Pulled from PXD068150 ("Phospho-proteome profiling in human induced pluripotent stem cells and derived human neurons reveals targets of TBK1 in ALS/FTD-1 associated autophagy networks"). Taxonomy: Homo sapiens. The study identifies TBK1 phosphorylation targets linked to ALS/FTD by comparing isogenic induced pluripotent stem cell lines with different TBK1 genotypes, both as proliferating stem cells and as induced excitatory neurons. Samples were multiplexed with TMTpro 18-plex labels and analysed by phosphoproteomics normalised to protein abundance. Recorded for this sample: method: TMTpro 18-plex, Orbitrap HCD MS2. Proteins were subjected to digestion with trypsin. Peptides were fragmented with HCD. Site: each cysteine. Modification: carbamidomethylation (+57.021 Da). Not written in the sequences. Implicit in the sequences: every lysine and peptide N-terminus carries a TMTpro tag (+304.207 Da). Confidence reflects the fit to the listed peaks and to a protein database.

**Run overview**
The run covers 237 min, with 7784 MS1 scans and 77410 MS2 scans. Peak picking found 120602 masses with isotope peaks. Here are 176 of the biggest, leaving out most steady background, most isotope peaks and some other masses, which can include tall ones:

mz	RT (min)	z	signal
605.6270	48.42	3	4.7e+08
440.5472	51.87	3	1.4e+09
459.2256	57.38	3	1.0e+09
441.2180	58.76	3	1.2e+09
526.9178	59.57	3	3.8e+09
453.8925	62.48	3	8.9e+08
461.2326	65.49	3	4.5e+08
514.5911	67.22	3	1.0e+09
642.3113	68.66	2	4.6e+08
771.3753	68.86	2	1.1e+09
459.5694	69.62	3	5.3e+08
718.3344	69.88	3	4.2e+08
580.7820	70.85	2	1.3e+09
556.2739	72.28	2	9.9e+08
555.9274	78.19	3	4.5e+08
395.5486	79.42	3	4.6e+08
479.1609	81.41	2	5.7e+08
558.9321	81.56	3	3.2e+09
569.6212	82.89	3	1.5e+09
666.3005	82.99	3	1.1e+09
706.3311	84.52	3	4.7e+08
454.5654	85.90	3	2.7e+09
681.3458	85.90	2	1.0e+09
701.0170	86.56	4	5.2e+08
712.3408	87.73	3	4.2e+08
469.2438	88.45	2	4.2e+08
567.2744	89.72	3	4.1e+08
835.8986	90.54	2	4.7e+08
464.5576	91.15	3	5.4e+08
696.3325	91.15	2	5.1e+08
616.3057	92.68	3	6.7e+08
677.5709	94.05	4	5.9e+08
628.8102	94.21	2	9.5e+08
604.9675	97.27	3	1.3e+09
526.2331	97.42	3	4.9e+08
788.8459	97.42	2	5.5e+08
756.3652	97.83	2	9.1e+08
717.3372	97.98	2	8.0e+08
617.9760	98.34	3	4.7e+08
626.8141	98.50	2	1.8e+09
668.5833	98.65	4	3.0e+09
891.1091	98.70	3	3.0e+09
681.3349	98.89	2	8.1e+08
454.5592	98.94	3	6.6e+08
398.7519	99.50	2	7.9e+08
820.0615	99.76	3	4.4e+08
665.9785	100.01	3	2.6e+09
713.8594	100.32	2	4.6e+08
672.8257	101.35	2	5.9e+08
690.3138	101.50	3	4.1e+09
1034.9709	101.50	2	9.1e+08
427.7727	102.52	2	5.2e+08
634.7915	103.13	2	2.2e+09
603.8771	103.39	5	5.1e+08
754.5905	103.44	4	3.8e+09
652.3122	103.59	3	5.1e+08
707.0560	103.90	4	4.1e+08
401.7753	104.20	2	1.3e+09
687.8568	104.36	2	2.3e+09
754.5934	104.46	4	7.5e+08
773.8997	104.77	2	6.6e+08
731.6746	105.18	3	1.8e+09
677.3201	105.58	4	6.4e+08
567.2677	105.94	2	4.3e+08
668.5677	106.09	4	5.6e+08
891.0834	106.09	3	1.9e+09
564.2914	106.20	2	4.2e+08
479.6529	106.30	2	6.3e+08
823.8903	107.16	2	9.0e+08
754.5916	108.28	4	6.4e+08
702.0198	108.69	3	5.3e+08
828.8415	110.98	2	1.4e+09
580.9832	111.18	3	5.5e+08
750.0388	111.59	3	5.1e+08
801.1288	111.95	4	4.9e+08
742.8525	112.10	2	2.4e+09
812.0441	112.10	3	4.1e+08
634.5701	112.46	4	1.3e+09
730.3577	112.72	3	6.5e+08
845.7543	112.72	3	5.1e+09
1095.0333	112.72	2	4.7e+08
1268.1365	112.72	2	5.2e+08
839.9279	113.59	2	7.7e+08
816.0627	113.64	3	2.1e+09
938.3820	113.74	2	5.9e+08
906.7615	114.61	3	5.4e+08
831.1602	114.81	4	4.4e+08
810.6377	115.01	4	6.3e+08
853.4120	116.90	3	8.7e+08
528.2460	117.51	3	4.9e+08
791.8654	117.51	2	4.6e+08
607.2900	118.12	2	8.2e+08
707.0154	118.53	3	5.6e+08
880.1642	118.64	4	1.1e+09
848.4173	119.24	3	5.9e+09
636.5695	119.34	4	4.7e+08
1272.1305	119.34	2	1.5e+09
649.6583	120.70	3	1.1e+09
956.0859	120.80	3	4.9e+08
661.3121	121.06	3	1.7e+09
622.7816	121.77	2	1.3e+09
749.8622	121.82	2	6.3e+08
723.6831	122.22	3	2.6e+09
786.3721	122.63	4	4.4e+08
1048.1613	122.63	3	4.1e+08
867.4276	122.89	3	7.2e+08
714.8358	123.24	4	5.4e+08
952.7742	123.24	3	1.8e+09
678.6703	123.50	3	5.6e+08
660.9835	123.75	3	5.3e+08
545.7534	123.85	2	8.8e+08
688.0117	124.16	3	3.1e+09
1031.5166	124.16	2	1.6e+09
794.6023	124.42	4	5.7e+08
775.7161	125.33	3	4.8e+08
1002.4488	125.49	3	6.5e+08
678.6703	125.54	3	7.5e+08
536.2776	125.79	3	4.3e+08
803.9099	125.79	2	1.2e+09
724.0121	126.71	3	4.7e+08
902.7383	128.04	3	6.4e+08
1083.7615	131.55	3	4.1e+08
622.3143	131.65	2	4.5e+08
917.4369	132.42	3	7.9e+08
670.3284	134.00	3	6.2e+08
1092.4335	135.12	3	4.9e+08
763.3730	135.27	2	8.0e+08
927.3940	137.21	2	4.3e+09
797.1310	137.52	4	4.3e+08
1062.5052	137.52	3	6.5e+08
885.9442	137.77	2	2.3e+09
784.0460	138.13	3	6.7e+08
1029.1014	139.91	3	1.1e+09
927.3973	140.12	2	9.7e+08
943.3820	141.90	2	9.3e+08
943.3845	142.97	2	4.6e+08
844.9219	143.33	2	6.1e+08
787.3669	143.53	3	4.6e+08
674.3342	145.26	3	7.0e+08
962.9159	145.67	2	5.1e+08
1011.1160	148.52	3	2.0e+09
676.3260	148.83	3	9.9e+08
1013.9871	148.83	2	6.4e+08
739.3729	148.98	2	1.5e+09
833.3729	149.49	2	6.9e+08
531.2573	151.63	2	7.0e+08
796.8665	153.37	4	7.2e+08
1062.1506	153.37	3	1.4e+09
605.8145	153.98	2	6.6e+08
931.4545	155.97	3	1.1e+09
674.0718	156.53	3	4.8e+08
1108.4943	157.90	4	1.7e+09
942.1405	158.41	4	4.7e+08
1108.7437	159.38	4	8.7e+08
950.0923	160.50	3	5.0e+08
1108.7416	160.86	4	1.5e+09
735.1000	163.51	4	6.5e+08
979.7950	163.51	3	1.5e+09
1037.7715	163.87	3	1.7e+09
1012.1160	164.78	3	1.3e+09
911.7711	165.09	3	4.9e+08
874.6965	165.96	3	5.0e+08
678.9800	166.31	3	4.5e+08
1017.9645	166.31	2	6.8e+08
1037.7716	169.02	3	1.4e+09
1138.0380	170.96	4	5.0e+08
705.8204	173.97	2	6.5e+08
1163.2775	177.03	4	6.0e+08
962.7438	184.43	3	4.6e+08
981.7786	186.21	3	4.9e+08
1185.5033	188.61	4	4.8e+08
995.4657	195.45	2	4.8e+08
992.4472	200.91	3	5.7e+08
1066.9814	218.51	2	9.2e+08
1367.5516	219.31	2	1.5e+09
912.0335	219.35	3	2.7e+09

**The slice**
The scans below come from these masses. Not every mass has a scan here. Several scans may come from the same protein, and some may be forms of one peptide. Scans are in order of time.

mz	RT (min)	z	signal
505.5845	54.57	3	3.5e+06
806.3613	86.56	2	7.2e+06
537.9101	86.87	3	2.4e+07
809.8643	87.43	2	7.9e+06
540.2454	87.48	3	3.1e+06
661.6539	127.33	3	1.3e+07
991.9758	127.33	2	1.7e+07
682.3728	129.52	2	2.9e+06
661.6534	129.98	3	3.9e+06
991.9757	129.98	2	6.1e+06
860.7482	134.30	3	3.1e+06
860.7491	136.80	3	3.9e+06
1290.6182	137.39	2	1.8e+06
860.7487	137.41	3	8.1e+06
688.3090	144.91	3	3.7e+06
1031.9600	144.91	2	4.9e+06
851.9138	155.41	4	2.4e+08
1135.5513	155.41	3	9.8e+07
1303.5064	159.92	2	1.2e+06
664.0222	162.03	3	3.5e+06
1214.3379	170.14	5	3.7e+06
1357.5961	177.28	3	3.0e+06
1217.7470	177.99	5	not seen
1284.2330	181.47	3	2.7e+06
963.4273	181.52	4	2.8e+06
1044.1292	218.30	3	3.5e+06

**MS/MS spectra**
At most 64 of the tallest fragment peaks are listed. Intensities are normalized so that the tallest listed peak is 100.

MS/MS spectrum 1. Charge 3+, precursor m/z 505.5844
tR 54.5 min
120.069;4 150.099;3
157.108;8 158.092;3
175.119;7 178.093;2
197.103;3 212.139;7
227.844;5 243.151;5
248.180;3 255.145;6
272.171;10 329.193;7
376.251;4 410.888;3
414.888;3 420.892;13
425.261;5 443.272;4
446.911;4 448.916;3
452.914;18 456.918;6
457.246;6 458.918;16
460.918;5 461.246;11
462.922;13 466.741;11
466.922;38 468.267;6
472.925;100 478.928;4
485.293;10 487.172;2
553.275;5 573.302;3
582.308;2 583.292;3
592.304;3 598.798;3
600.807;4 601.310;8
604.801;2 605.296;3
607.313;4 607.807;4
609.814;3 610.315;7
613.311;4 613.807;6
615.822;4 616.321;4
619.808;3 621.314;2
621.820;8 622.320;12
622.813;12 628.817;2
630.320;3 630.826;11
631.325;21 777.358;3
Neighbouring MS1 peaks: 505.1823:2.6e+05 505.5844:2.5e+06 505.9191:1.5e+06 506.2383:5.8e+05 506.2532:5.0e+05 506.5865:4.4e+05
Fragment annotation: 157.108 = y1-H2O, 158.092 = y1-NH3, 175.119 = y1, 243.151 = y4²⁺, 255.145 = y2-NH3, 272.171 = y2, 376.251 = b1, 466.741 = b6-H3PO4²⁺, 468.267 = y4-NH3, 472.925 = p-H3PO4³⁺, 485.293 = y4, 573.302 = b8-H3PO4²⁺, 582.308 = y5-H2O, 583.292 = y5-NH3
Interpretation: AS[+79.9663]SREDGRPR
How sure: 50%
Alternative assignments: ASS[+79.9663]REDGRPR (40%)
Localization is not certain.

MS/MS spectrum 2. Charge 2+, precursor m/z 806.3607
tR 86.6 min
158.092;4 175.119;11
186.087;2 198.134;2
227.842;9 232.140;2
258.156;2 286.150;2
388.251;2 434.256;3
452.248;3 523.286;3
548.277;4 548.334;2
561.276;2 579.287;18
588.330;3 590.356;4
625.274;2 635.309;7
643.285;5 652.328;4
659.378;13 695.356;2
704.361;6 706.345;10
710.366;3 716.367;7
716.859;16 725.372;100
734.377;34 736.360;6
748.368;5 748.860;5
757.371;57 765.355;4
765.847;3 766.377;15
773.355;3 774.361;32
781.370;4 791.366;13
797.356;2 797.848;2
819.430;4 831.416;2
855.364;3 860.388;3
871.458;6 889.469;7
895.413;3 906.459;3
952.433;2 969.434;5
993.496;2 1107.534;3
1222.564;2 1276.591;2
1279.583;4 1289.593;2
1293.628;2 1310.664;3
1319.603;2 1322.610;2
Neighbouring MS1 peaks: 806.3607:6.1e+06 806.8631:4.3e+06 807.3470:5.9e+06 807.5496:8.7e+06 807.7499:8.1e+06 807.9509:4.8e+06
Fragment annotation: 158.092 = y1-NH3, 175.119 = y1, 258.156 = y2-CH4SO, 434.256 = b1, 579.287 = y5-CH4SO, 590.356 = b2, 625.274 = y5-H2O, 643.285 = y5, 659.378 = b3-H3PO4, 774.361 = p-CH4SO²⁺, 791.366 = y7-CH4SO, 797.356 = p-H2O²⁺, 797.848 = p-NH3²⁺, 855.364 = y7, 871.458 = b5-H3PO4, 969.434 = b5
Interpretation: ERS[+79.9663]PDSFSM[+15.9949]R
How sure: 99%

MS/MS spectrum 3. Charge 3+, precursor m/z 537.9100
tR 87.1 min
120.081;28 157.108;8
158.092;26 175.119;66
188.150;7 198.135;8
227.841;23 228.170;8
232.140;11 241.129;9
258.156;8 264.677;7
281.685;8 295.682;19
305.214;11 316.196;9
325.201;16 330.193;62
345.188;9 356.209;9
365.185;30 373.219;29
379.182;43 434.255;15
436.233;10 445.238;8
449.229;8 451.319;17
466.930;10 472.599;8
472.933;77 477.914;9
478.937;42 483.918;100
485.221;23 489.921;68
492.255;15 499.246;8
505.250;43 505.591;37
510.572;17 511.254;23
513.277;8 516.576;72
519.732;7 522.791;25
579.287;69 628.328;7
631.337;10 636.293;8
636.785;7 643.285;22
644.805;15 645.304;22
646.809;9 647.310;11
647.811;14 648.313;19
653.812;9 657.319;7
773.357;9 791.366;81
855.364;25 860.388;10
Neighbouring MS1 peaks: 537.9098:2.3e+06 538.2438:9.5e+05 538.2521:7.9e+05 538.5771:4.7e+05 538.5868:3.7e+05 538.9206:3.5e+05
Same neutral mass as scan 2, in a different charge state and at about the same time. The peaks in common include that scan's b1, y1, y5 and y7.
Fragment annotation: 120.081 = imm. F, 157.108 = y1-H2O, 158.092 = y1-NH3, 175.119 = y1, 258.156 = y2-CH4SO, 295.682 = b2²⁺, 305.214 = cleaved tag, 330.193 = b3-H3PO4²⁺, 345.188 = y3-CH4SO, 379.182 = b3²⁺, 434.255 = b1, 436.233 = b5-H3PO4²⁺, 485.221 = b5²⁺, 492.255 = y4-CH4SO, 505.250 = p-H3PO4³⁺, 516.576 = p-CH4SO³⁺, 519.732 = b6-H2O²⁺, 579.287 = y5-CH4SO, 636.785 = b8-H2O²⁺, 643.285 = y5, 791.366 = y7-CH4SO, 855.364 = y7
Interpretation: ERS[+79.9663]PDSFSM[+15.9949]R
How sure: 98%

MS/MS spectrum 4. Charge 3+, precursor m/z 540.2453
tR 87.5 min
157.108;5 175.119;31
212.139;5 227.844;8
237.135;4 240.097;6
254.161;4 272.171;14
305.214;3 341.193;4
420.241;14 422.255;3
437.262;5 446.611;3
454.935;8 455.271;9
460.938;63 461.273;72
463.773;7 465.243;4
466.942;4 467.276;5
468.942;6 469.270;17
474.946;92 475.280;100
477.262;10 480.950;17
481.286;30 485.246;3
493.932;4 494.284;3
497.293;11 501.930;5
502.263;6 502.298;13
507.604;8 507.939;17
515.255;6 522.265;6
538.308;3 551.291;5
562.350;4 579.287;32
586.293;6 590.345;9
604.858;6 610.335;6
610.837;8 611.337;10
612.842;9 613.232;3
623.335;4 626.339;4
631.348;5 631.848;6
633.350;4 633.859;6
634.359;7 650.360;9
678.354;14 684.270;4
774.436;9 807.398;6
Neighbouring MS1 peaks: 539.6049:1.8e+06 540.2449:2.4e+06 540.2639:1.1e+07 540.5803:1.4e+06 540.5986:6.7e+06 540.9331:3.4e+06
Fragment annotation: 157.108 = y1-H2O, 175.119 = y1, 254.161 = y2-H2O, 272.171 = y2, 305.214 = cleaved tag, 341.193 = y3-H3PO4, 465.243 = b1, 515.255 = y5-H3PO4, 522.265 = b2, 551.291 = a3, 579.287 = b3, 586.293 = y6-H3PO4, 613.232 = y5, 650.360 = a4, 678.354 = b4, 684.270 = y6, 807.398 = b5
Interpretation: CGGVEQASSS[+79.9663]PR
How sure: 90%
Alternative assignments: CGGVEQASS[+79.9663]SPR (5%)
Localization is not certain.

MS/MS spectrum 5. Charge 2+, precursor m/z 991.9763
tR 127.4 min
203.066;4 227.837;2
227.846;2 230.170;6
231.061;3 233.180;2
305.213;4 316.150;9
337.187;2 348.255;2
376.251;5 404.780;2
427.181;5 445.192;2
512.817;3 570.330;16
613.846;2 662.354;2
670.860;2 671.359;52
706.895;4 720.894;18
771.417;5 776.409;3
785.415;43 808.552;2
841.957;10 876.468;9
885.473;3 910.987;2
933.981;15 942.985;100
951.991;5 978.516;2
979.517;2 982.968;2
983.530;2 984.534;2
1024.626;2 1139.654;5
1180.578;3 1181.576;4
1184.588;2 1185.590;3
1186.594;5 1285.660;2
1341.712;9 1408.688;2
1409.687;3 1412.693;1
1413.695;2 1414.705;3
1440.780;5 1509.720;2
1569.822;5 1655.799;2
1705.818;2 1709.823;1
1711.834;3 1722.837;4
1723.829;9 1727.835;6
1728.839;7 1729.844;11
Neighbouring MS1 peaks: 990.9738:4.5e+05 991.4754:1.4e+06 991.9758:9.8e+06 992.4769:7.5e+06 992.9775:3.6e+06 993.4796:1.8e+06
Fragment annotation: 203.066 = y2-H3PO4, 305.213 = cleaved tag, 316.150 = y3-H3PO4, 348.255 = a1, 376.251 = b1, 445.192 = y4-H3PO4, 613.846 = b6²⁺, 662.354 = b7-H2O²⁺, 671.359 = b7²⁺, 720.894 = b8²⁺, 776.409 = b9-H2O²⁺, 785.415 = b9²⁺, 808.552 = b2, 841.957 = b10²⁺, 876.468 = b11-H3PO4²⁺, 942.985 = p-H3PO4²⁺, 982.968 = p-H2O²⁺, 1024.626 = b4, 1139.654 = b5, 1341.712 = b7, 1440.780 = b8, 1509.720 = y11-H3PO4, 1569.822 = b9
Interpretation: AKSEDSDVELS[+79.9663]D
How sure: 99%

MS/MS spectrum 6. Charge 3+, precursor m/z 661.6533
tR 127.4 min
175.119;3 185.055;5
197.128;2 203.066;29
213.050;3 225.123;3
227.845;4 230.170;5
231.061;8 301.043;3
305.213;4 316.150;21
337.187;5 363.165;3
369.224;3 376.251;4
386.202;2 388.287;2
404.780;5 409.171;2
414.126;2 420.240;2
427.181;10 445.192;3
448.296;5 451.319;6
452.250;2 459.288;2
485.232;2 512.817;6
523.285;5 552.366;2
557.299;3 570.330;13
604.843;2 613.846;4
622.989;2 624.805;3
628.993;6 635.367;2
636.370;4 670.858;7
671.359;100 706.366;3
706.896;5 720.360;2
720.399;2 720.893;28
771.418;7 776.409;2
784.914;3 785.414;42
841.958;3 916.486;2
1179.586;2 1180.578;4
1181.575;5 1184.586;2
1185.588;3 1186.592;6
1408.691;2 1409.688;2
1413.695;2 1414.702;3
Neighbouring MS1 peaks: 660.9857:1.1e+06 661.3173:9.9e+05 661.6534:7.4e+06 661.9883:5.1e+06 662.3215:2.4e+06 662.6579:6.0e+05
Same neutral mass as scan 5, in a different charge state and at about the same time. Recurring here: scan 5's b1, b6²⁺, b7²⁺, b8²⁺, b9²⁺ and b10²⁺.
Fragment annotation: 203.066 = y2-H3PO4, 301.043 = y2, 305.213 = cleaved tag, 316.150 = y3-H3PO4, 376.251 = b1, 404.780 = b2²⁺, 414.126 = y3, 445.192 = y4-H3PO4, 448.296 = b3²⁺, 512.817 = b4²⁺, 570.330 = b5²⁺, 604.843 = b6-H2O²⁺, 613.846 = b6²⁺, 628.993 = p-H3PO4³⁺, 671.359 = b7²⁺, 720.893 = b8²⁺, 776.409 = b9-H2O²⁺, 785.414 = b9²⁺, 841.958 = b10²⁺
Interpretation: AKSEDSDVELS[+79.9663]D
How sure: 99%

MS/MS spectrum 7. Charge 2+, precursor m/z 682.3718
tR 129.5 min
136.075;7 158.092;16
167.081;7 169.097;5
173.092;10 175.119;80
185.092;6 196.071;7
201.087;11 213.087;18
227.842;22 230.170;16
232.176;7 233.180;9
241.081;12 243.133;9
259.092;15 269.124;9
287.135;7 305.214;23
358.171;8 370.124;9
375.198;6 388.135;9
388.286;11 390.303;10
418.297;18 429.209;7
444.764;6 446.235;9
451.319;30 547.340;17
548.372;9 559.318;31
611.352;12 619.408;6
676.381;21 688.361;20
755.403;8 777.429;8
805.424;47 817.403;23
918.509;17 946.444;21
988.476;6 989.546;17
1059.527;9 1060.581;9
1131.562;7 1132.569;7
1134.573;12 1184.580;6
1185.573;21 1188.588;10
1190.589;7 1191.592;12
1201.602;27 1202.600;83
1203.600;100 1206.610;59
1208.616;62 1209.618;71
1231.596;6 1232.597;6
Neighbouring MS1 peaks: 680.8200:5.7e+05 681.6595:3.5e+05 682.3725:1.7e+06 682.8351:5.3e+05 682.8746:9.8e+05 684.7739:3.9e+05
Fragment annotation: 158.092 = y1-NH3, 175.119 = y1, 287.135 = y2-NH3, 305.214 = cleaved tag, 358.171 = y3-NH3, 370.124 = internal-EEE-H2O, 375.198 = y3, 388.135 = internal-EEE, 390.303 = a1, 418.297 = b1, 429.209 = y4-NH3, 446.235 = y4, 547.340 = b2, 559.318 = y5, 676.381 = b3, 688.361 = y6, 777.429 = a4, 805.424 = b4, 817.403 = y7, 918.509 = b5, 946.444 = y8, 989.546 = b6, 1060.581 = b7
Interpretation: LEEELAAER
How sure: 99%

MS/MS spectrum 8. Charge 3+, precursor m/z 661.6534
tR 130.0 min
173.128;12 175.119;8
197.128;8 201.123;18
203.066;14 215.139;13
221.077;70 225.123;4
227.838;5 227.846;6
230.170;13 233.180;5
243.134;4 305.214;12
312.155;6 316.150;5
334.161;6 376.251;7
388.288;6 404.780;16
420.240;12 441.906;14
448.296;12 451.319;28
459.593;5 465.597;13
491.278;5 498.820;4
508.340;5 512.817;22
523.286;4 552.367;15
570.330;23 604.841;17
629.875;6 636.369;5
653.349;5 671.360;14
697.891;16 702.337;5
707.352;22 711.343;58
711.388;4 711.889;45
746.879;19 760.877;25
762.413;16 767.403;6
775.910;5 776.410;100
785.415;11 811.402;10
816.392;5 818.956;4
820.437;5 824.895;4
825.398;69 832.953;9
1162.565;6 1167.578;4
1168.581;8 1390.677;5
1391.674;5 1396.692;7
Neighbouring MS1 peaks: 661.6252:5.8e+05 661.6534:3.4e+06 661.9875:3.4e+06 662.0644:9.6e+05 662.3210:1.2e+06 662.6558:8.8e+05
Same precursor as scan 6, but 3 min later. A modification may sit on another residue here, which would move the fragments between the two sites. Shared peaks include scan 6's b1, b2²⁺, b3²⁺, b4²⁺ and b5²⁺.
Fragment annotation: 173.128 = internal-LS-CO, 201.123 = internal-LS, 203.066 = y2-H2O, 215.139 = internal-EL-CO, 221.077 = y2, 225.123 = internal-EL-H2O, 243.134 = internal-EL, 305.214 = cleaved tag, 316.150 = y3-H2O, 334.161 = y3, 376.251 = b1, 404.780 = b2²⁺, 448.296 = b3²⁺, 512.817 = b4²⁺, 570.330 = b5²⁺, 604.841 = b6-H3PO4²⁺, 702.337 = b7-H2O²⁺, 711.343 = b7²⁺, 711.889 = b8-H3PO4²⁺, 760.877 = b8²⁺, 776.410 = b9-H3PO4²⁺, 816.392 = b9-H2O²⁺, 825.398 = b9²⁺, 832.953 = b10-H3PO4²⁺
Interpretation: AKSEDS[+79.9663]DVELSD
How sure: 99%

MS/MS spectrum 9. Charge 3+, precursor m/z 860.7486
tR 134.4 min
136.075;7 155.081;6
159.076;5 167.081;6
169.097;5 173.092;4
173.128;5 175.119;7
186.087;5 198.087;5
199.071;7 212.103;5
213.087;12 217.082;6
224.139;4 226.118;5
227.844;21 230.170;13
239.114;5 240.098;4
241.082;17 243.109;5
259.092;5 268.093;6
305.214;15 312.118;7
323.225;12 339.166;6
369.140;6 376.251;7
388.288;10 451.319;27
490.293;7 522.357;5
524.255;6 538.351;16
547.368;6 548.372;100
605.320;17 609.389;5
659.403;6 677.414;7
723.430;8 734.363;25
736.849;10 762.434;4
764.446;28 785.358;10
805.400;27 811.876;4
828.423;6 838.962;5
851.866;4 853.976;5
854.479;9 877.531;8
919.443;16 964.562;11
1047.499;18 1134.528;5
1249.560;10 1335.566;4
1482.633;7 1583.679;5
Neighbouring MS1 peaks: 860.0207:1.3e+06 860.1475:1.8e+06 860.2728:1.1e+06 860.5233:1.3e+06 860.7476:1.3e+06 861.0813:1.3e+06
Fragment annotation: 186.087 = internal-AN, 199.071 = internal-DT-H2O, 217.082 = internal-DT, 243.109 = internal-NQ, 305.214 = cleaved tag, 376.251 = b1, 451.319 = y1, 490.293 = b2, 548.372 = y2, 605.320 = b3, 659.403 = y3-H2O, 677.414 = y3, 734.363 = b4, 764.446 = y4, 805.400 = b5, 877.531 = y5, 919.443 = b6, 964.562 = y6, 1047.499 = b7, 1134.528 = b8, 1249.560 = b9
Interpretation: ANDEANQSDTS[+79.9663]VSLSEPK
How sure: 65%
Alternative assignments: ANDEANQSDT[+79.9663]SVSLSEPK (30%)
Localization is not certain.

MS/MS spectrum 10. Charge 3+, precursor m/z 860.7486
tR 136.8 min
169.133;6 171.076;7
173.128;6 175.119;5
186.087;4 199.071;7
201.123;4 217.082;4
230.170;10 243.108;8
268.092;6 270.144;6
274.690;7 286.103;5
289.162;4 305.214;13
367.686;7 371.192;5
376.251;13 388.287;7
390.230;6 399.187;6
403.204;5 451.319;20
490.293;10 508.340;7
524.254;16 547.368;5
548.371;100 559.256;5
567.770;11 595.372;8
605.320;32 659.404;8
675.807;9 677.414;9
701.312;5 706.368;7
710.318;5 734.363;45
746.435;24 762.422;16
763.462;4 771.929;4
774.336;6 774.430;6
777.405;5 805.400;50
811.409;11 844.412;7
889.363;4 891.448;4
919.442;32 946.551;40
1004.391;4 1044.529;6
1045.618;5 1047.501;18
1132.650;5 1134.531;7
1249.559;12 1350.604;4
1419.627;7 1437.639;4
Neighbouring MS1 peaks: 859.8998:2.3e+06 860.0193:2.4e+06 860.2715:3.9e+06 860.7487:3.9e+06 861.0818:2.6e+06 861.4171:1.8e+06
Fragment annotation: 173.128 = internal-SL-CO, 186.087 = internal-AN, 199.071 = internal-DT-H2O, 201.123 = internal-SL, 217.082 = internal-DT, 243.108 = internal-NQ, 274.690 = y2²⁺, 305.214 = cleaved tag, 376.251 = b1, 451.319 = y1, 490.293 = b2, 548.371 = y2, 605.320 = b3, 659.404 = y3-H2O, 677.414 = y3, 706.368 = a4, 734.363 = b4, 746.435 = y4-H3PO4, 777.405 = a5, 805.400 = b5, 844.412 = y4, 891.448 = a6, 919.442 = b6, 946.551 = y6-H3PO4, 1044.529 = y6, 1045.618 = y7-H3PO4, 1047.501 = b7, 1132.650 = y8-H3PO4, 1134.531 = b8, 1249.559 = b9, 1350.604 = b10, 1419.627 = b11-H2O, 1437.639 = b11
Interpretation: ANDEANQSDTSVSLS[+79.9663]EPK
How sure: 99%

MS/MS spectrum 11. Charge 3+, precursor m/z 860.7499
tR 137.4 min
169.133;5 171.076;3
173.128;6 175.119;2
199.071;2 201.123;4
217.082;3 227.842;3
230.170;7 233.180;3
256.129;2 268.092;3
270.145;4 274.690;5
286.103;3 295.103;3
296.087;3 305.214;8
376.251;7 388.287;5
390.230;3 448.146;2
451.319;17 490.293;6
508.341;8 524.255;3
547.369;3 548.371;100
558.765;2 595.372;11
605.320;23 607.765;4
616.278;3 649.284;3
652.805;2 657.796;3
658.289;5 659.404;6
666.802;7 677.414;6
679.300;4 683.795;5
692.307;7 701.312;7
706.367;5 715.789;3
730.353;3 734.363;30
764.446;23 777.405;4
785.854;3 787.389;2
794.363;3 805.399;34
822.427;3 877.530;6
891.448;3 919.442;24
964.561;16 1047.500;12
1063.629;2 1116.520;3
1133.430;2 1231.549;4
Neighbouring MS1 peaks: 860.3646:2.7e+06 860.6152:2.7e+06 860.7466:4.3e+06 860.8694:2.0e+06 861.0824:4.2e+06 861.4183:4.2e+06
Same precursor as scan 10. A modification may sit on another residue here, which would move the fragments between the two sites. Shared peaks include that scan's b4, b5, b6, b7, y1, y2, y2²⁺ and y3.
Fragment annotation: 173.128 = internal-SL-CO, 199.071 = internal-DT-H2O, 201.123 = internal-SL, 217.082 = internal-DT, 274.690 = y2²⁺, 305.214 = cleaved tag, 376.251 = b1, 451.319 = y1, 490.293 = b2, 548.371 = y2, 605.320 = b3, 659.404 = y3-H2O, 677.414 = y3, 706.367 = a4, 734.363 = b4, 764.446 = y4, 777.405 = a5, 787.389 = b5-H2O, 805.399 = b5, 877.530 = y5, 891.448 = a6, 919.442 = b6, 964.561 = y6, 1047.500 = b7, 1063.629 = y7, 1116.520 = b8-H3PO4, 1231.549 = b9-H3PO4
Interpretation: ANDEANQS[+79.9663]DTSVSLSEPK
How sure: 98%

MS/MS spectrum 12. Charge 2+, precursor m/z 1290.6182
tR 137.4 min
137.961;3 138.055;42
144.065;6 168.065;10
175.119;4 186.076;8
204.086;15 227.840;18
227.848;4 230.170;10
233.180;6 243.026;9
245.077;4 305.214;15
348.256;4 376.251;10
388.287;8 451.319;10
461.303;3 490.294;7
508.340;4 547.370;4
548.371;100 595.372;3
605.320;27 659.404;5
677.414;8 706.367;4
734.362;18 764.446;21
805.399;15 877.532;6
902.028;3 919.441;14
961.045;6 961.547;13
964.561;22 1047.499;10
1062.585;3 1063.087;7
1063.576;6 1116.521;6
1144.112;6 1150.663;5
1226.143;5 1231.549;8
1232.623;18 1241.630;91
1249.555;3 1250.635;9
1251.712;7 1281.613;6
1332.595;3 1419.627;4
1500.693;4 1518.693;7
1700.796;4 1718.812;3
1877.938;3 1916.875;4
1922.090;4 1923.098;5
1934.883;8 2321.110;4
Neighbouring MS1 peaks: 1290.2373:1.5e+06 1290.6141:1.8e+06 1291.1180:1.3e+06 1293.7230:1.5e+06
The same neutral mass as scan 10, at another charge. A modification may sit on another residue here, which would move the fragments between the two sites. Recurring here: that scan's b3, b4, b5, b6, b7, y1, y2 and y3.
Fragment annotation: 245.077 = internal-DE, 305.214 = cleaved tag, 348.256 = a1, 376.251 = b1, 451.319 = y1, 490.294 = b2, 548.371 = y2, 605.320 = b3, 659.404 = y3-H2O, 677.414 = y3, 706.367 = a4, 734.362 = b4, 764.446 = y4, 805.399 = b5, 877.532 = y5, 919.441 = b6, 964.561 = y6, 1047.499 = b7, 1116.521 = b8-H3PO4, 1150.663 = y8, 1231.549 = b9-H3PO4, 1241.630 = p-H3PO4²⁺, 1251.712 = y9, 1281.613 = p-H2O²⁺, 1332.595 = b10-H3PO4, 1419.627 = b11-H3PO4, 1518.693 = b12-H3PO4, 1718.812 = b14-H3PO4, 1877.938 = y15-H3PO4, 1934.883 = b16-H3PO4
Interpretation: ANDEANQS[+79.9663]DTSVSLSEPK
How sure: 95%

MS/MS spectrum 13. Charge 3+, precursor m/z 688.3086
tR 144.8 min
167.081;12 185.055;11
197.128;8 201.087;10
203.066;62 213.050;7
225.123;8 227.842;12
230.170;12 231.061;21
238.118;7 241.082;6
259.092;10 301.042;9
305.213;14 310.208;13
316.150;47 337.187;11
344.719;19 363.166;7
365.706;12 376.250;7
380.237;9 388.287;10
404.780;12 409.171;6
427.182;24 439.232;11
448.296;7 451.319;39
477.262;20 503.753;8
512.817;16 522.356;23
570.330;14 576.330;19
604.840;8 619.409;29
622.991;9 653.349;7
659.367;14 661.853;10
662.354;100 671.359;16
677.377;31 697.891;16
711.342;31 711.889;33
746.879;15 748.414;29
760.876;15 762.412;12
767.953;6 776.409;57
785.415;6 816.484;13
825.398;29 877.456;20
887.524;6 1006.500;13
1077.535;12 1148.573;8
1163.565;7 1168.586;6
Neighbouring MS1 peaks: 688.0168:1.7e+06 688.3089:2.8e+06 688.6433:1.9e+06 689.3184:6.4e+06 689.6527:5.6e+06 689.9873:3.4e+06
Compared with scan 8, this peptide measures about 79.97 Da heavier. Recurring here: scan 8's b1, b2²⁺, b3²⁺, b4²⁺, b5²⁺, b7²⁺, b8²⁺ and b9²⁺. Moved by the same mass: scan 8's y2 to 301.042.
Fragment annotation: 203.066 = y2-H3PO4, 301.042 = y2, 305.213 = cleaved tag, 316.150 = y3-H3PO4, 376.250 = b1, 404.780 = b2²⁺, 448.296 = b3²⁺, 512.817 = b4²⁺, 570.330 = b5²⁺, 604.840 = b6-H3PO4²⁺, 662.354 = b7-H3PO4²⁺, 711.342 = b7²⁺, 711.889 = b8-H3PO4²⁺, 760.876 = b8²⁺, 776.409 = b9-H3PO4²⁺, 825.398 = b9²⁺
Interpretation: AKSEDS[+79.9663]DVELS[+79.9663]D
How sure: 99%

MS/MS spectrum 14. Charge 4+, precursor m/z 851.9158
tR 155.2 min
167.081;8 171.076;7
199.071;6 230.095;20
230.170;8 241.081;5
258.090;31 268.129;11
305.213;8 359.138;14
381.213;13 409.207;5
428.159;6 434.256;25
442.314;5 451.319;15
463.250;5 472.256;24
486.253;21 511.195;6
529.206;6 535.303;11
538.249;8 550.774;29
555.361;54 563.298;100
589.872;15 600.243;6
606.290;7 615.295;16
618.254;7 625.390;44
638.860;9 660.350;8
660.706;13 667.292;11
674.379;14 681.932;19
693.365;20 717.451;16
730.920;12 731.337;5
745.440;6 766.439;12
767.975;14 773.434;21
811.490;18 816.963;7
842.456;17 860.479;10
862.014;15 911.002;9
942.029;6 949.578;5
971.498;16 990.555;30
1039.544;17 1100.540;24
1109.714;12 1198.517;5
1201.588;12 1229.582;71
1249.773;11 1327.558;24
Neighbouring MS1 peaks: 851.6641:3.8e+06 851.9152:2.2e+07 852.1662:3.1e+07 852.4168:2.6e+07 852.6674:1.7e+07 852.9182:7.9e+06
Fragment annotation: 230.095 = internal-PC-CO, 258.090 = internal-PC, 305.213 = cleaved tag, 359.138 = internal-PCT, 434.256 = b1, 442.314 = y2²⁺, 451.319 = y1, 535.303 = a2, 555.361 = y4²⁺, 563.298 = b2, 589.872 = y5-H3PO4²⁺, 618.254 = internal-PCTSTA, 625.390 = y6-H3PO4²⁺, 638.860 = y5²⁺, 660.350 = b3, 674.379 = y6²⁺, 681.932 = y7-H3PO4²⁺, 693.365 = y13³⁺, 717.451 = y8-H3PO4²⁺, 730.920 = y7²⁺, 745.440 = a4, 766.439 = y8²⁺, 767.975 = y9-H3PO4²⁺, 773.434 = b4, 811.490 = y10-H3PO4²⁺, 816.963 = y9²⁺, 842.456 = b5-H3PO4, 860.479 = y10²⁺, 862.014 = y11-H3PO4²⁺, 911.002 = y11²⁺, 942.029 = y12-H3PO4²⁺, 971.498 = b6-H3PO4, 990.555 = y13-H3PO4²⁺, 1039.544 = y13²⁺, 1100.540 = b7-H3PO4, 1109.714 = y4, 1198.517 = b7, 1229.582 = b8-H3PO4, 1249.773 = y6-H3PO4, 1327.558 = b8
Interpretation: EEPLS[+79.9663]EEEPCTSTAIAS[+79.9663]PEKK
How sure: 99%

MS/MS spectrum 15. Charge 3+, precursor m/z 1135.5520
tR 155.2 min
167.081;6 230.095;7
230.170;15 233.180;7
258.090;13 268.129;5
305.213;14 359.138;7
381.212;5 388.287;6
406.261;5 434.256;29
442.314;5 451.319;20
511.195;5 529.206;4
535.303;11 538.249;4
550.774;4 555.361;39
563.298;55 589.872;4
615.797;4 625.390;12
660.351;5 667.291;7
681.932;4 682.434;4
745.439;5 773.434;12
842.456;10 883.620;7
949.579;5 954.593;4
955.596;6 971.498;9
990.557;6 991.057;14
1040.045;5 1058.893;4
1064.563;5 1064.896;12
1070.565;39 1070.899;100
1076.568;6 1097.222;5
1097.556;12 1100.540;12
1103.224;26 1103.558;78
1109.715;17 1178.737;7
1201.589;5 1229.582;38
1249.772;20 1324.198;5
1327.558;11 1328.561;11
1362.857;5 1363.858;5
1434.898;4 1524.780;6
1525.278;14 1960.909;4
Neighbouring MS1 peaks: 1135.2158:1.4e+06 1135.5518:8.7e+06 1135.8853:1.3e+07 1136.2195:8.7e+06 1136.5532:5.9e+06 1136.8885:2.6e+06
The same neutral mass as scan 14, in a different charge state and at about the same time. Recurring here: that scan's b2, b3, b4, b8, y1, y2²⁺, y4 and y4²⁺.
Fragment annotation: 230.095 = internal-PC-CO, 258.090 = internal-PC, 305.213 = cleaved tag, 359.138 = internal-PCT, 406.261 = a1, 434.256 = b1, 442.314 = y2²⁺, 451.319 = y1, 535.303 = a2, 555.361 = y4²⁺, 563.298 = b2, 589.872 = y5-H3PO4²⁺, 625.390 = y6-H3PO4²⁺, 660.351 = b3, 681.932 = y7-H3PO4²⁺, 682.434 = y7-H3PO4²⁺+i, 745.439 = a4, 773.434 = b4, 842.456 = b5-H3PO4, 883.620 = y2, 971.498 = b6-H3PO4, 990.557 = y13-H3PO4²⁺, 991.057 = y13-H3PO4²⁺+i, 1100.540 = b7-H3PO4, 1109.715 = y4, 1178.737 = y5-H3PO4, 1229.582 = b8-H3PO4, 1249.772 = y6-H3PO4, 1327.558 = b8, 1328.561 = b8+i, 1362.857 = y7-H3PO4, 1363.858 = y7-H3PO4+i
Interpretation: EEPLS[+79.9663]EEEPCTSTAIAS[+79.9663]PEKK
How sure: 99%

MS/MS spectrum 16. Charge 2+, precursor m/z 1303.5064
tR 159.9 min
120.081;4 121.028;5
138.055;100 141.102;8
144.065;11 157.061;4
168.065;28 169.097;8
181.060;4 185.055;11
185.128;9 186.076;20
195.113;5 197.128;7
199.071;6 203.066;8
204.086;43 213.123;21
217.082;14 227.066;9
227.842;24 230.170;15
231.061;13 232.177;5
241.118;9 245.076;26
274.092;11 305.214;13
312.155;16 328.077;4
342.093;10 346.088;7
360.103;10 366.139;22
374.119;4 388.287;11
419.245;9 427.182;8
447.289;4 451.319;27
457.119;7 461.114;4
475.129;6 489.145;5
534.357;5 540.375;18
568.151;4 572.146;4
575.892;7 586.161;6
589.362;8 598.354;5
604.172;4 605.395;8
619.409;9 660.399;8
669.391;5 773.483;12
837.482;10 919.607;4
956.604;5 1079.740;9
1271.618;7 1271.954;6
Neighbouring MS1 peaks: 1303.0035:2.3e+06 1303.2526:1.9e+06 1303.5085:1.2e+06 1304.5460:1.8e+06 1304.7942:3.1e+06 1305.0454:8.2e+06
Fragment annotation: -
Interpretation: unknown

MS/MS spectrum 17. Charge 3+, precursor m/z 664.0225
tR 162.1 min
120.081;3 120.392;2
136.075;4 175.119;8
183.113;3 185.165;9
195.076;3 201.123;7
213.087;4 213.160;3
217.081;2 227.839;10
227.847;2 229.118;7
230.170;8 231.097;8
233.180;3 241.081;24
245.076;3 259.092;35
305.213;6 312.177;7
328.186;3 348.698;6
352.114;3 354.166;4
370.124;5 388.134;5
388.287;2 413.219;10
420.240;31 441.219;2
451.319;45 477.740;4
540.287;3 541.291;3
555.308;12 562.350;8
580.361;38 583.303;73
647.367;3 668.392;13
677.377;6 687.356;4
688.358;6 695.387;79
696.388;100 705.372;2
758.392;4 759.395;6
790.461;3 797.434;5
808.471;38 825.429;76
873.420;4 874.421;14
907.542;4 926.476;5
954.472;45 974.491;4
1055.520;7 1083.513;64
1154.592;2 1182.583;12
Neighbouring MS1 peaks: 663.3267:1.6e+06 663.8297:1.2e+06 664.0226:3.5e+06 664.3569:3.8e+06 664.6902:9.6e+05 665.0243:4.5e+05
Fragment annotation: 136.075 = imm. Y, 185.165 = internal-VI-CO, 201.123 = internal-EV-CO, 213.160 = internal-VI, 217.081 = internal-DE-CO, 229.118 = internal-EV, 231.097 = internal-EE-CO, 241.081 = internal-EE-H2O, 245.076 = internal-DE, 259.092 = internal-EE, 305.213 = cleaved tag, 328.186 = internal-VID, 370.124 = internal-EEE-H2O, 388.134 = internal-EEE, 420.240 = b1, 451.319 = y1, 555.308 = a2, 562.350 = y2-H2O, 580.361 = y2, 583.303 = b2, 668.392 = a3, 677.377 = y3-H2O, 695.387 = y3, 696.388 = b3, 790.461 = y4-H2O, 797.434 = a4, 808.471 = y4, 825.429 = b4, 907.542 = y5, 926.476 = a5, 954.472 = b5, 1055.520 = a6, 1083.513 = b6, 1154.592 = a7, 1182.583 = b7
Interpretation: DYIEEEVIDEK
How sure: 99%

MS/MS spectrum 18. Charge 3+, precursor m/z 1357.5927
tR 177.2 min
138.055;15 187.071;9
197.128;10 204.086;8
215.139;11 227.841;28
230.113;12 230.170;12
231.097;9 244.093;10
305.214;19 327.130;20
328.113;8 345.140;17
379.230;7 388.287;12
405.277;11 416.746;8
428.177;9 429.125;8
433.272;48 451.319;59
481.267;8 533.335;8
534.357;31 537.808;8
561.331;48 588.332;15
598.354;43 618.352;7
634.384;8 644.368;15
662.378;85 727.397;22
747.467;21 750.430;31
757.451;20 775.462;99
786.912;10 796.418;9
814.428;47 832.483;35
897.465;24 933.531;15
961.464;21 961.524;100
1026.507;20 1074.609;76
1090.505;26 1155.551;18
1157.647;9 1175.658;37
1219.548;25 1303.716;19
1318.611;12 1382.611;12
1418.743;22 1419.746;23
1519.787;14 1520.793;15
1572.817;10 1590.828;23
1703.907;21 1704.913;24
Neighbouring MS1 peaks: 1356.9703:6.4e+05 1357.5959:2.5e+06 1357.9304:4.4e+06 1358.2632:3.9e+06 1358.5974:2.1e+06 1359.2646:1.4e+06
Fragment annotation: 187.071 = internal-GE, 197.128 = internal-TI-H2O, 215.139 = internal-TI, 230.113 = internal-QT, 231.097 = internal-TE, 244.093 = internal-QD, 305.214 = cleaved tag, 327.130 = internal-TQD-H2O, 345.140 = internal-TQD, 405.277 = a1, 433.272 = b1, 451.319 = y1, 533.335 = a2, 534.357 = y2-CH4SO, 561.331 = b2, 598.354 = y2, 634.384 = a3, 644.368 = b3-H2O, 662.378 = b3, 727.397 = y3, 747.467 = a4, 750.430 = y4-CH4SO, 757.451 = b4-H2O, 775.462 = b4, 796.418 = y4-H2O, 814.428 = y4, 832.483 = b5, 897.465 = y5-CH4SO, 933.531 = a6, 961.464 = y5, 961.524 = b6, 1026.507 = y6-CH4SO, 1074.609 = b7, 1090.505 = y6, 1155.551 = y7-CH4SO, 1157.647 = b8-H2O, 1175.658 = b8, 1219.548 = y7, 1303.716 = b9, 1318.611 = y8-CH4SO, 1382.611 = y8, 1418.743 = b10, 1419.746 = b10+i, 1519.787 = b11, 1520.793 = b11+i, 1572.817 = b12-H2O, 1590.828 = b12, 1703.907 = b13, 1704.913 = b13+i
Interpretation: QQTIGELTQDTALTENDDS[+79.9663]DEYEEM[+15.9949]SEM[+15.9949]K
How sure: 75%
Alternative assignments: QQTIGELTQDTALT[+79.9663]ENDDSDEYEEM[+15.9949]SEM[+15.9949]K (20%)
Localization is not certain.

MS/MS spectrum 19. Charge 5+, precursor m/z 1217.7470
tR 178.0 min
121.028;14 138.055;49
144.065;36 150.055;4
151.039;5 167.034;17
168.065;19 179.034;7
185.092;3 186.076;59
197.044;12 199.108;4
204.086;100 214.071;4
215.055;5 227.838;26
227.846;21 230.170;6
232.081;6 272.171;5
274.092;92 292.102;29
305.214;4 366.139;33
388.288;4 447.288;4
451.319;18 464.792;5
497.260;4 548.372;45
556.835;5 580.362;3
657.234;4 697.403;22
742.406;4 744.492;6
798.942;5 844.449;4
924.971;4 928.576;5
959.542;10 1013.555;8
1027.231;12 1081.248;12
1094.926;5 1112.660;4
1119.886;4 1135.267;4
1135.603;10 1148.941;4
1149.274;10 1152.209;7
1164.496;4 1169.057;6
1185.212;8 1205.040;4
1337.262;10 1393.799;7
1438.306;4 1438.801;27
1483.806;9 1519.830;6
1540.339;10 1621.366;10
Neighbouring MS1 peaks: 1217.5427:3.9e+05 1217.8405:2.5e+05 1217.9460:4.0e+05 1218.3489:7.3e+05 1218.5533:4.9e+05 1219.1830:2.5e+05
Fragment annotation: -
Interpretation: no reliable match

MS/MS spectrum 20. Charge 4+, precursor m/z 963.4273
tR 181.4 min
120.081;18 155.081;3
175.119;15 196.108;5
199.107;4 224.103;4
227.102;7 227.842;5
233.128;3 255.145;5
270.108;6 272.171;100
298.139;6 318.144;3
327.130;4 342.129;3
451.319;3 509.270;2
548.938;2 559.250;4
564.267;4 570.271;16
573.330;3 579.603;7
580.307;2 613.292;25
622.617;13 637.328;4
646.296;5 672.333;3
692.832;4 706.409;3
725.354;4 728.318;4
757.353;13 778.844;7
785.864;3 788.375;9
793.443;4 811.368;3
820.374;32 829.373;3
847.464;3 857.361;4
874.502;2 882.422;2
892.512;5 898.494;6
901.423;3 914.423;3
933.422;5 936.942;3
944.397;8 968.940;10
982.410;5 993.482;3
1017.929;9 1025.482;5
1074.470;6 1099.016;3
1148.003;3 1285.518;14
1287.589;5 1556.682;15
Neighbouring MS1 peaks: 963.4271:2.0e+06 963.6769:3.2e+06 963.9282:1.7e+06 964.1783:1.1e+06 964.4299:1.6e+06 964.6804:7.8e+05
Fragment annotation: 120.081 = imm. F, 155.081 = internal-GP, 175.119 = y1, 199.107 = internal-PE-CO, 227.102 = internal-PE, 255.145 = y2-NH3, 270.108 = internal-PGD, 272.171 = y2, 298.139 = internal-PEA, 318.144 = internal-GPY, 327.130 = internal-PGDG, 342.129 = internal-EDP, 509.270 = b2, 573.330 = b4-CH4SO, 580.307 = b3, 613.292 = y5, 637.328 = b4, 692.832 = b13²⁺, 728.318 = y6, 757.353 = b14²⁺, 778.844 = y14²⁺, 785.864 = b15²⁺, 820.374 = b16-H3PO4²⁺, 847.464 = b6, 857.361 = y7, 898.494 = b7-CH4SO, 933.422 = b18-H3PO4²⁺, 968.940 = b19-H3PO4²⁺, 982.410 = b18²⁺, 1017.929 = b19²⁺, 1025.482 = b20-H3PO4²⁺, 1074.470 = b20²⁺, 1099.016 = b21-H3PO4²⁺, 1148.003 = b21²⁺, 1287.589 = y11, 1556.682 = y14
Interpretation: GM[+15.9949]AGPLDHGGGGGEGS[+79.9663]PEALFPGDGPYLEDPEDPR
How sure: 99%

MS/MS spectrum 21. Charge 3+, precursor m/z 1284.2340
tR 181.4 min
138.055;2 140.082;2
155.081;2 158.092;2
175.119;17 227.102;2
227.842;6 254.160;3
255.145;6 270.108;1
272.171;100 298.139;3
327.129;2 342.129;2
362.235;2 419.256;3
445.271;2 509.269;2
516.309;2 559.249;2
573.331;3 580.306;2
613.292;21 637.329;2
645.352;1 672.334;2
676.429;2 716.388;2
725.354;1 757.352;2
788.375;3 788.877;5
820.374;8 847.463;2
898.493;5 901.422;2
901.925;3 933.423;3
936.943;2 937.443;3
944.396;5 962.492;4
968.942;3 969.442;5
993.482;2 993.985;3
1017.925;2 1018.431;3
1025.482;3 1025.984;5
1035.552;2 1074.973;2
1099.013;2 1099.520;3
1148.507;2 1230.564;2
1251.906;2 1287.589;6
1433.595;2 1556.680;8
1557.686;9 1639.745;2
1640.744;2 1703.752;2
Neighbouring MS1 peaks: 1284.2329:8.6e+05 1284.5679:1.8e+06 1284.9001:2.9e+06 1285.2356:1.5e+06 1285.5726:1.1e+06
Same neutral mass as scan 20, in a different charge state and at about the same time. The peaks in common include that scan's b6, b14²⁺, b19²⁺, y1, y2, y5, y11 and y14.
Fragment annotation: 155.081 = internal-GP, 158.092 = y1-NH3, 175.119 = y1, 227.102 = internal-PE, 254.160 = y2-H2O, 255.145 = y2-NH3, 270.108 = internal-PGD, 272.171 = y2, 298.139 = internal-PEA, 327.129 = internal-PGDG, 342.129 = internal-EDP, 362.235 = b1, 445.271 = b2-CH4SO, 509.269 = b2, 516.309 = b3-CH4SO, 573.331 = b4-CH4SO, 580.306 = b3, 613.292 = y5, 637.329 = b4, 757.352 = b14²⁺, 820.374 = b16-H3PO4²⁺, 847.463 = b6, 898.493 = b7-CH4SO, 933.423 = b18-H3PO4²⁺, 962.492 = b7, 968.942 = b19-H3PO4²⁺, 969.442 = b19-H3PO4²⁺+i, 1017.925 = b19²⁺, 1018.431 = b19²⁺+i, 1025.482 = b20-H3PO4²⁺, 1025.984 = b20-H3PO4²⁺+i, 1035.552 = b8-CH4SO, 1099.013 = b21-H3PO4²⁺, 1099.520 = b21-H3PO4²⁺+i, 1230.564 = y10, 1287.589 = y11, 1556.680 = y14, 1557.686 = y14+i, 1639.745 = b16-H3PO4, 1640.744 = b16-H3PO4+i, 1703.752 = y15
Interpretation: GM[+15.9949]AGPLDHGGGGGEGS[+79.9663]PEALFPGDGPYLEDPEDPR
How sure: 99%

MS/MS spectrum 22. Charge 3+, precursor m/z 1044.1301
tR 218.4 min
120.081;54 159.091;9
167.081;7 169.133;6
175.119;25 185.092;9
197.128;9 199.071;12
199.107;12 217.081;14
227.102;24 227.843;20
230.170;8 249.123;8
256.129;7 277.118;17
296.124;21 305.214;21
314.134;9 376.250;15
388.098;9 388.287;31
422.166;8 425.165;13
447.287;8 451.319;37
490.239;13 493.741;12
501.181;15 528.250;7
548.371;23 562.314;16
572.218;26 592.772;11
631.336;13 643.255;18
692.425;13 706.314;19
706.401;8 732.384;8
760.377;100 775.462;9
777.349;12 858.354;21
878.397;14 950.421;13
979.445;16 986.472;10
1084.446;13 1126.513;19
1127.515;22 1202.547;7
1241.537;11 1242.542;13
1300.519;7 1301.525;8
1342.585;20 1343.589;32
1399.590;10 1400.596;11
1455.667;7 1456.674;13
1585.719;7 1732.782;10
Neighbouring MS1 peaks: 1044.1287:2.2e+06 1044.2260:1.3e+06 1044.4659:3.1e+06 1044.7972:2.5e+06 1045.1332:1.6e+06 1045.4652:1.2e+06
Fragment annotation: 120.081 = imm. F, 159.091 = imm. W, 175.119 = y1, 199.071 = internal-ES-H2O, 199.107 = internal-EP-CO, 217.081 = internal-ES, 227.102 = internal-EP, 249.123 = internal-FT, 277.118 = internal-FE, 296.124 = internal-PES-H2O, 305.214 = cleaved tag, 314.134 = internal-PES, 376.250 = b1, 447.287 = b2, 490.239 = y3, 562.314 = b3, 631.336 = b4-H3PO4, 706.314 = y5, 760.377 = b5-H3PO4, 777.349 = y6, 858.354 = b5, 878.397 = y7, 979.445 = y8, 986.472 = b7-H3PO4, 1084.446 = b7, 1126.513 = y9, 1127.515 = y9+i, 1202.547 = b9-H3PO4, 1241.537 = y10, 1242.542 = y10+i, 1300.519 = b9, 1301.525 = b9+i, 1342.585 = y11, 1343.589 = y11+i, 1399.590 = b10, 1400.596 = b10+i, 1455.667 = y12
Interpretation: AADS[+79.9663]EPESEVFEITDFTTASEWER
How sure: 99%

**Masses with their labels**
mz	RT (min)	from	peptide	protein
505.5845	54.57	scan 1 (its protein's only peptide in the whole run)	AS[+79.9663]SREDGRPR (site uncertain)	AKAP17A (rests on one peptide)
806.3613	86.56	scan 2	ERS[+79.9663]PDSFSM[+15.9949]R	RPGR
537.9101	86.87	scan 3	ERS[+79.9663]PDSFSM[+15.9949]R	RPGR
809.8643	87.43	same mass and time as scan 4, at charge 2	CGGVEQASSS[+79.9663]PR (site uncertain)	ZMYM4
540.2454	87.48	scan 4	CGGVEQASSS[+79.9663]PR (site uncertain)	ZMYM4
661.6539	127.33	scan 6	AKSEDSDVELS[+79.9663]D	ZMYM4
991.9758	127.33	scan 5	AKSEDSDVELS[+79.9663]D	ZMYM4
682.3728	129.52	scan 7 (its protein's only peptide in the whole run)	LEEELAAER	CTTNBP2NL (rests on one peptide)
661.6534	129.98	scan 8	AKSEDS[+79.9663]DVELSD	ZMYM4
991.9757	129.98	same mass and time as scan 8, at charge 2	AKSEDS[+79.9663]DVELSD	ZMYM4
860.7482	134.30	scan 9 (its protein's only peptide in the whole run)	ANDEANQSDTS[+79.9663]VSLSEPK (site uncertain)	CEP43 (rests on one peptide)
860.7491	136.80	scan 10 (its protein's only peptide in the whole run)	ANDEANQSDTSVSLS[+79.9663]EPK	CEP43 (rests on one peptide)
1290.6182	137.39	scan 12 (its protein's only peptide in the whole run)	ANDEANQS[+79.9663]DTSVSLSEPK	CEP43 (rests on one peptide)
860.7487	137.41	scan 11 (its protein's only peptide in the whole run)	ANDEANQS[+79.9663]DTSVSLSEPK	CEP43 (rests on one peptide)
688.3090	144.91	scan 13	AKSEDS[+79.9663]DVELS[+79.9663]D	ZMYM4
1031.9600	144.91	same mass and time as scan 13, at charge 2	AKSEDS[+79.9663]DVELS[+79.9663]D	ZMYM4
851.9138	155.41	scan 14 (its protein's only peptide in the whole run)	EEPLS[+79.9663]EEEPCTSTAIAS[+79.9663]PEKK	NOP58 (rests on one peptide)
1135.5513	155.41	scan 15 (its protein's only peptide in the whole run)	EEPLS[+79.9663]EEEPCTSTAIAS[+79.9663]PEKK	NOP58 (rests on one peptide)
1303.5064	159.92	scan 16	no label	-
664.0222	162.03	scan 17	DYIEEEVIDEK	RAB3GAP1
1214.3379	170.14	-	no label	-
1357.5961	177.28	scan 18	QQTIGELTQDTALTENDDS[+79.9663]DEYEEM[+15.9949]SEM[+15.9949]K (site uncertain)	RPGR
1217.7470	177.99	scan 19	no label	-
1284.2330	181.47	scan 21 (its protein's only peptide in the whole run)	GM[+15.9949]AGPLDHGGGGGEGS[+79.9663]PEALFPGDGPYLEDPEDPR	ZBTB46 (rests on one peptide)
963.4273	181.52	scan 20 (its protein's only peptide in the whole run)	GM[+15.9949]AGPLDHGGGGGEGS[+79.9663]PEALFPGDGPYLEDPEDPR	ZBTB46 (rests on one peptide)
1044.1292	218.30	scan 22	AADS[+79.9663]EPESEVFEITDFTTASEWER	RAB3GAP1

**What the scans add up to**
- Scans 2, 3 and 18: 2 peptides of X-linked retinitis pigmentosa GTPase regulator (RPGR, Q92834). These scans cover residues 416-425 and 526-554 of its 1020 residues.
- Scans 4, 5, 6, 8 and 13: 2 peptides of Zinc finger MYM-type protein 4 (ZMYM4, Q5VZL5). These scans cover residues 1232-1243 and 1537-1548 of its 1548 residues.
- Scans 17 and 22: 2 peptides of Rab3 GTPase-activating protein catalytic subunit (RAB3GAP1, Q15042). These scans cover residues 2-25 and 706-716 of its 981 residues.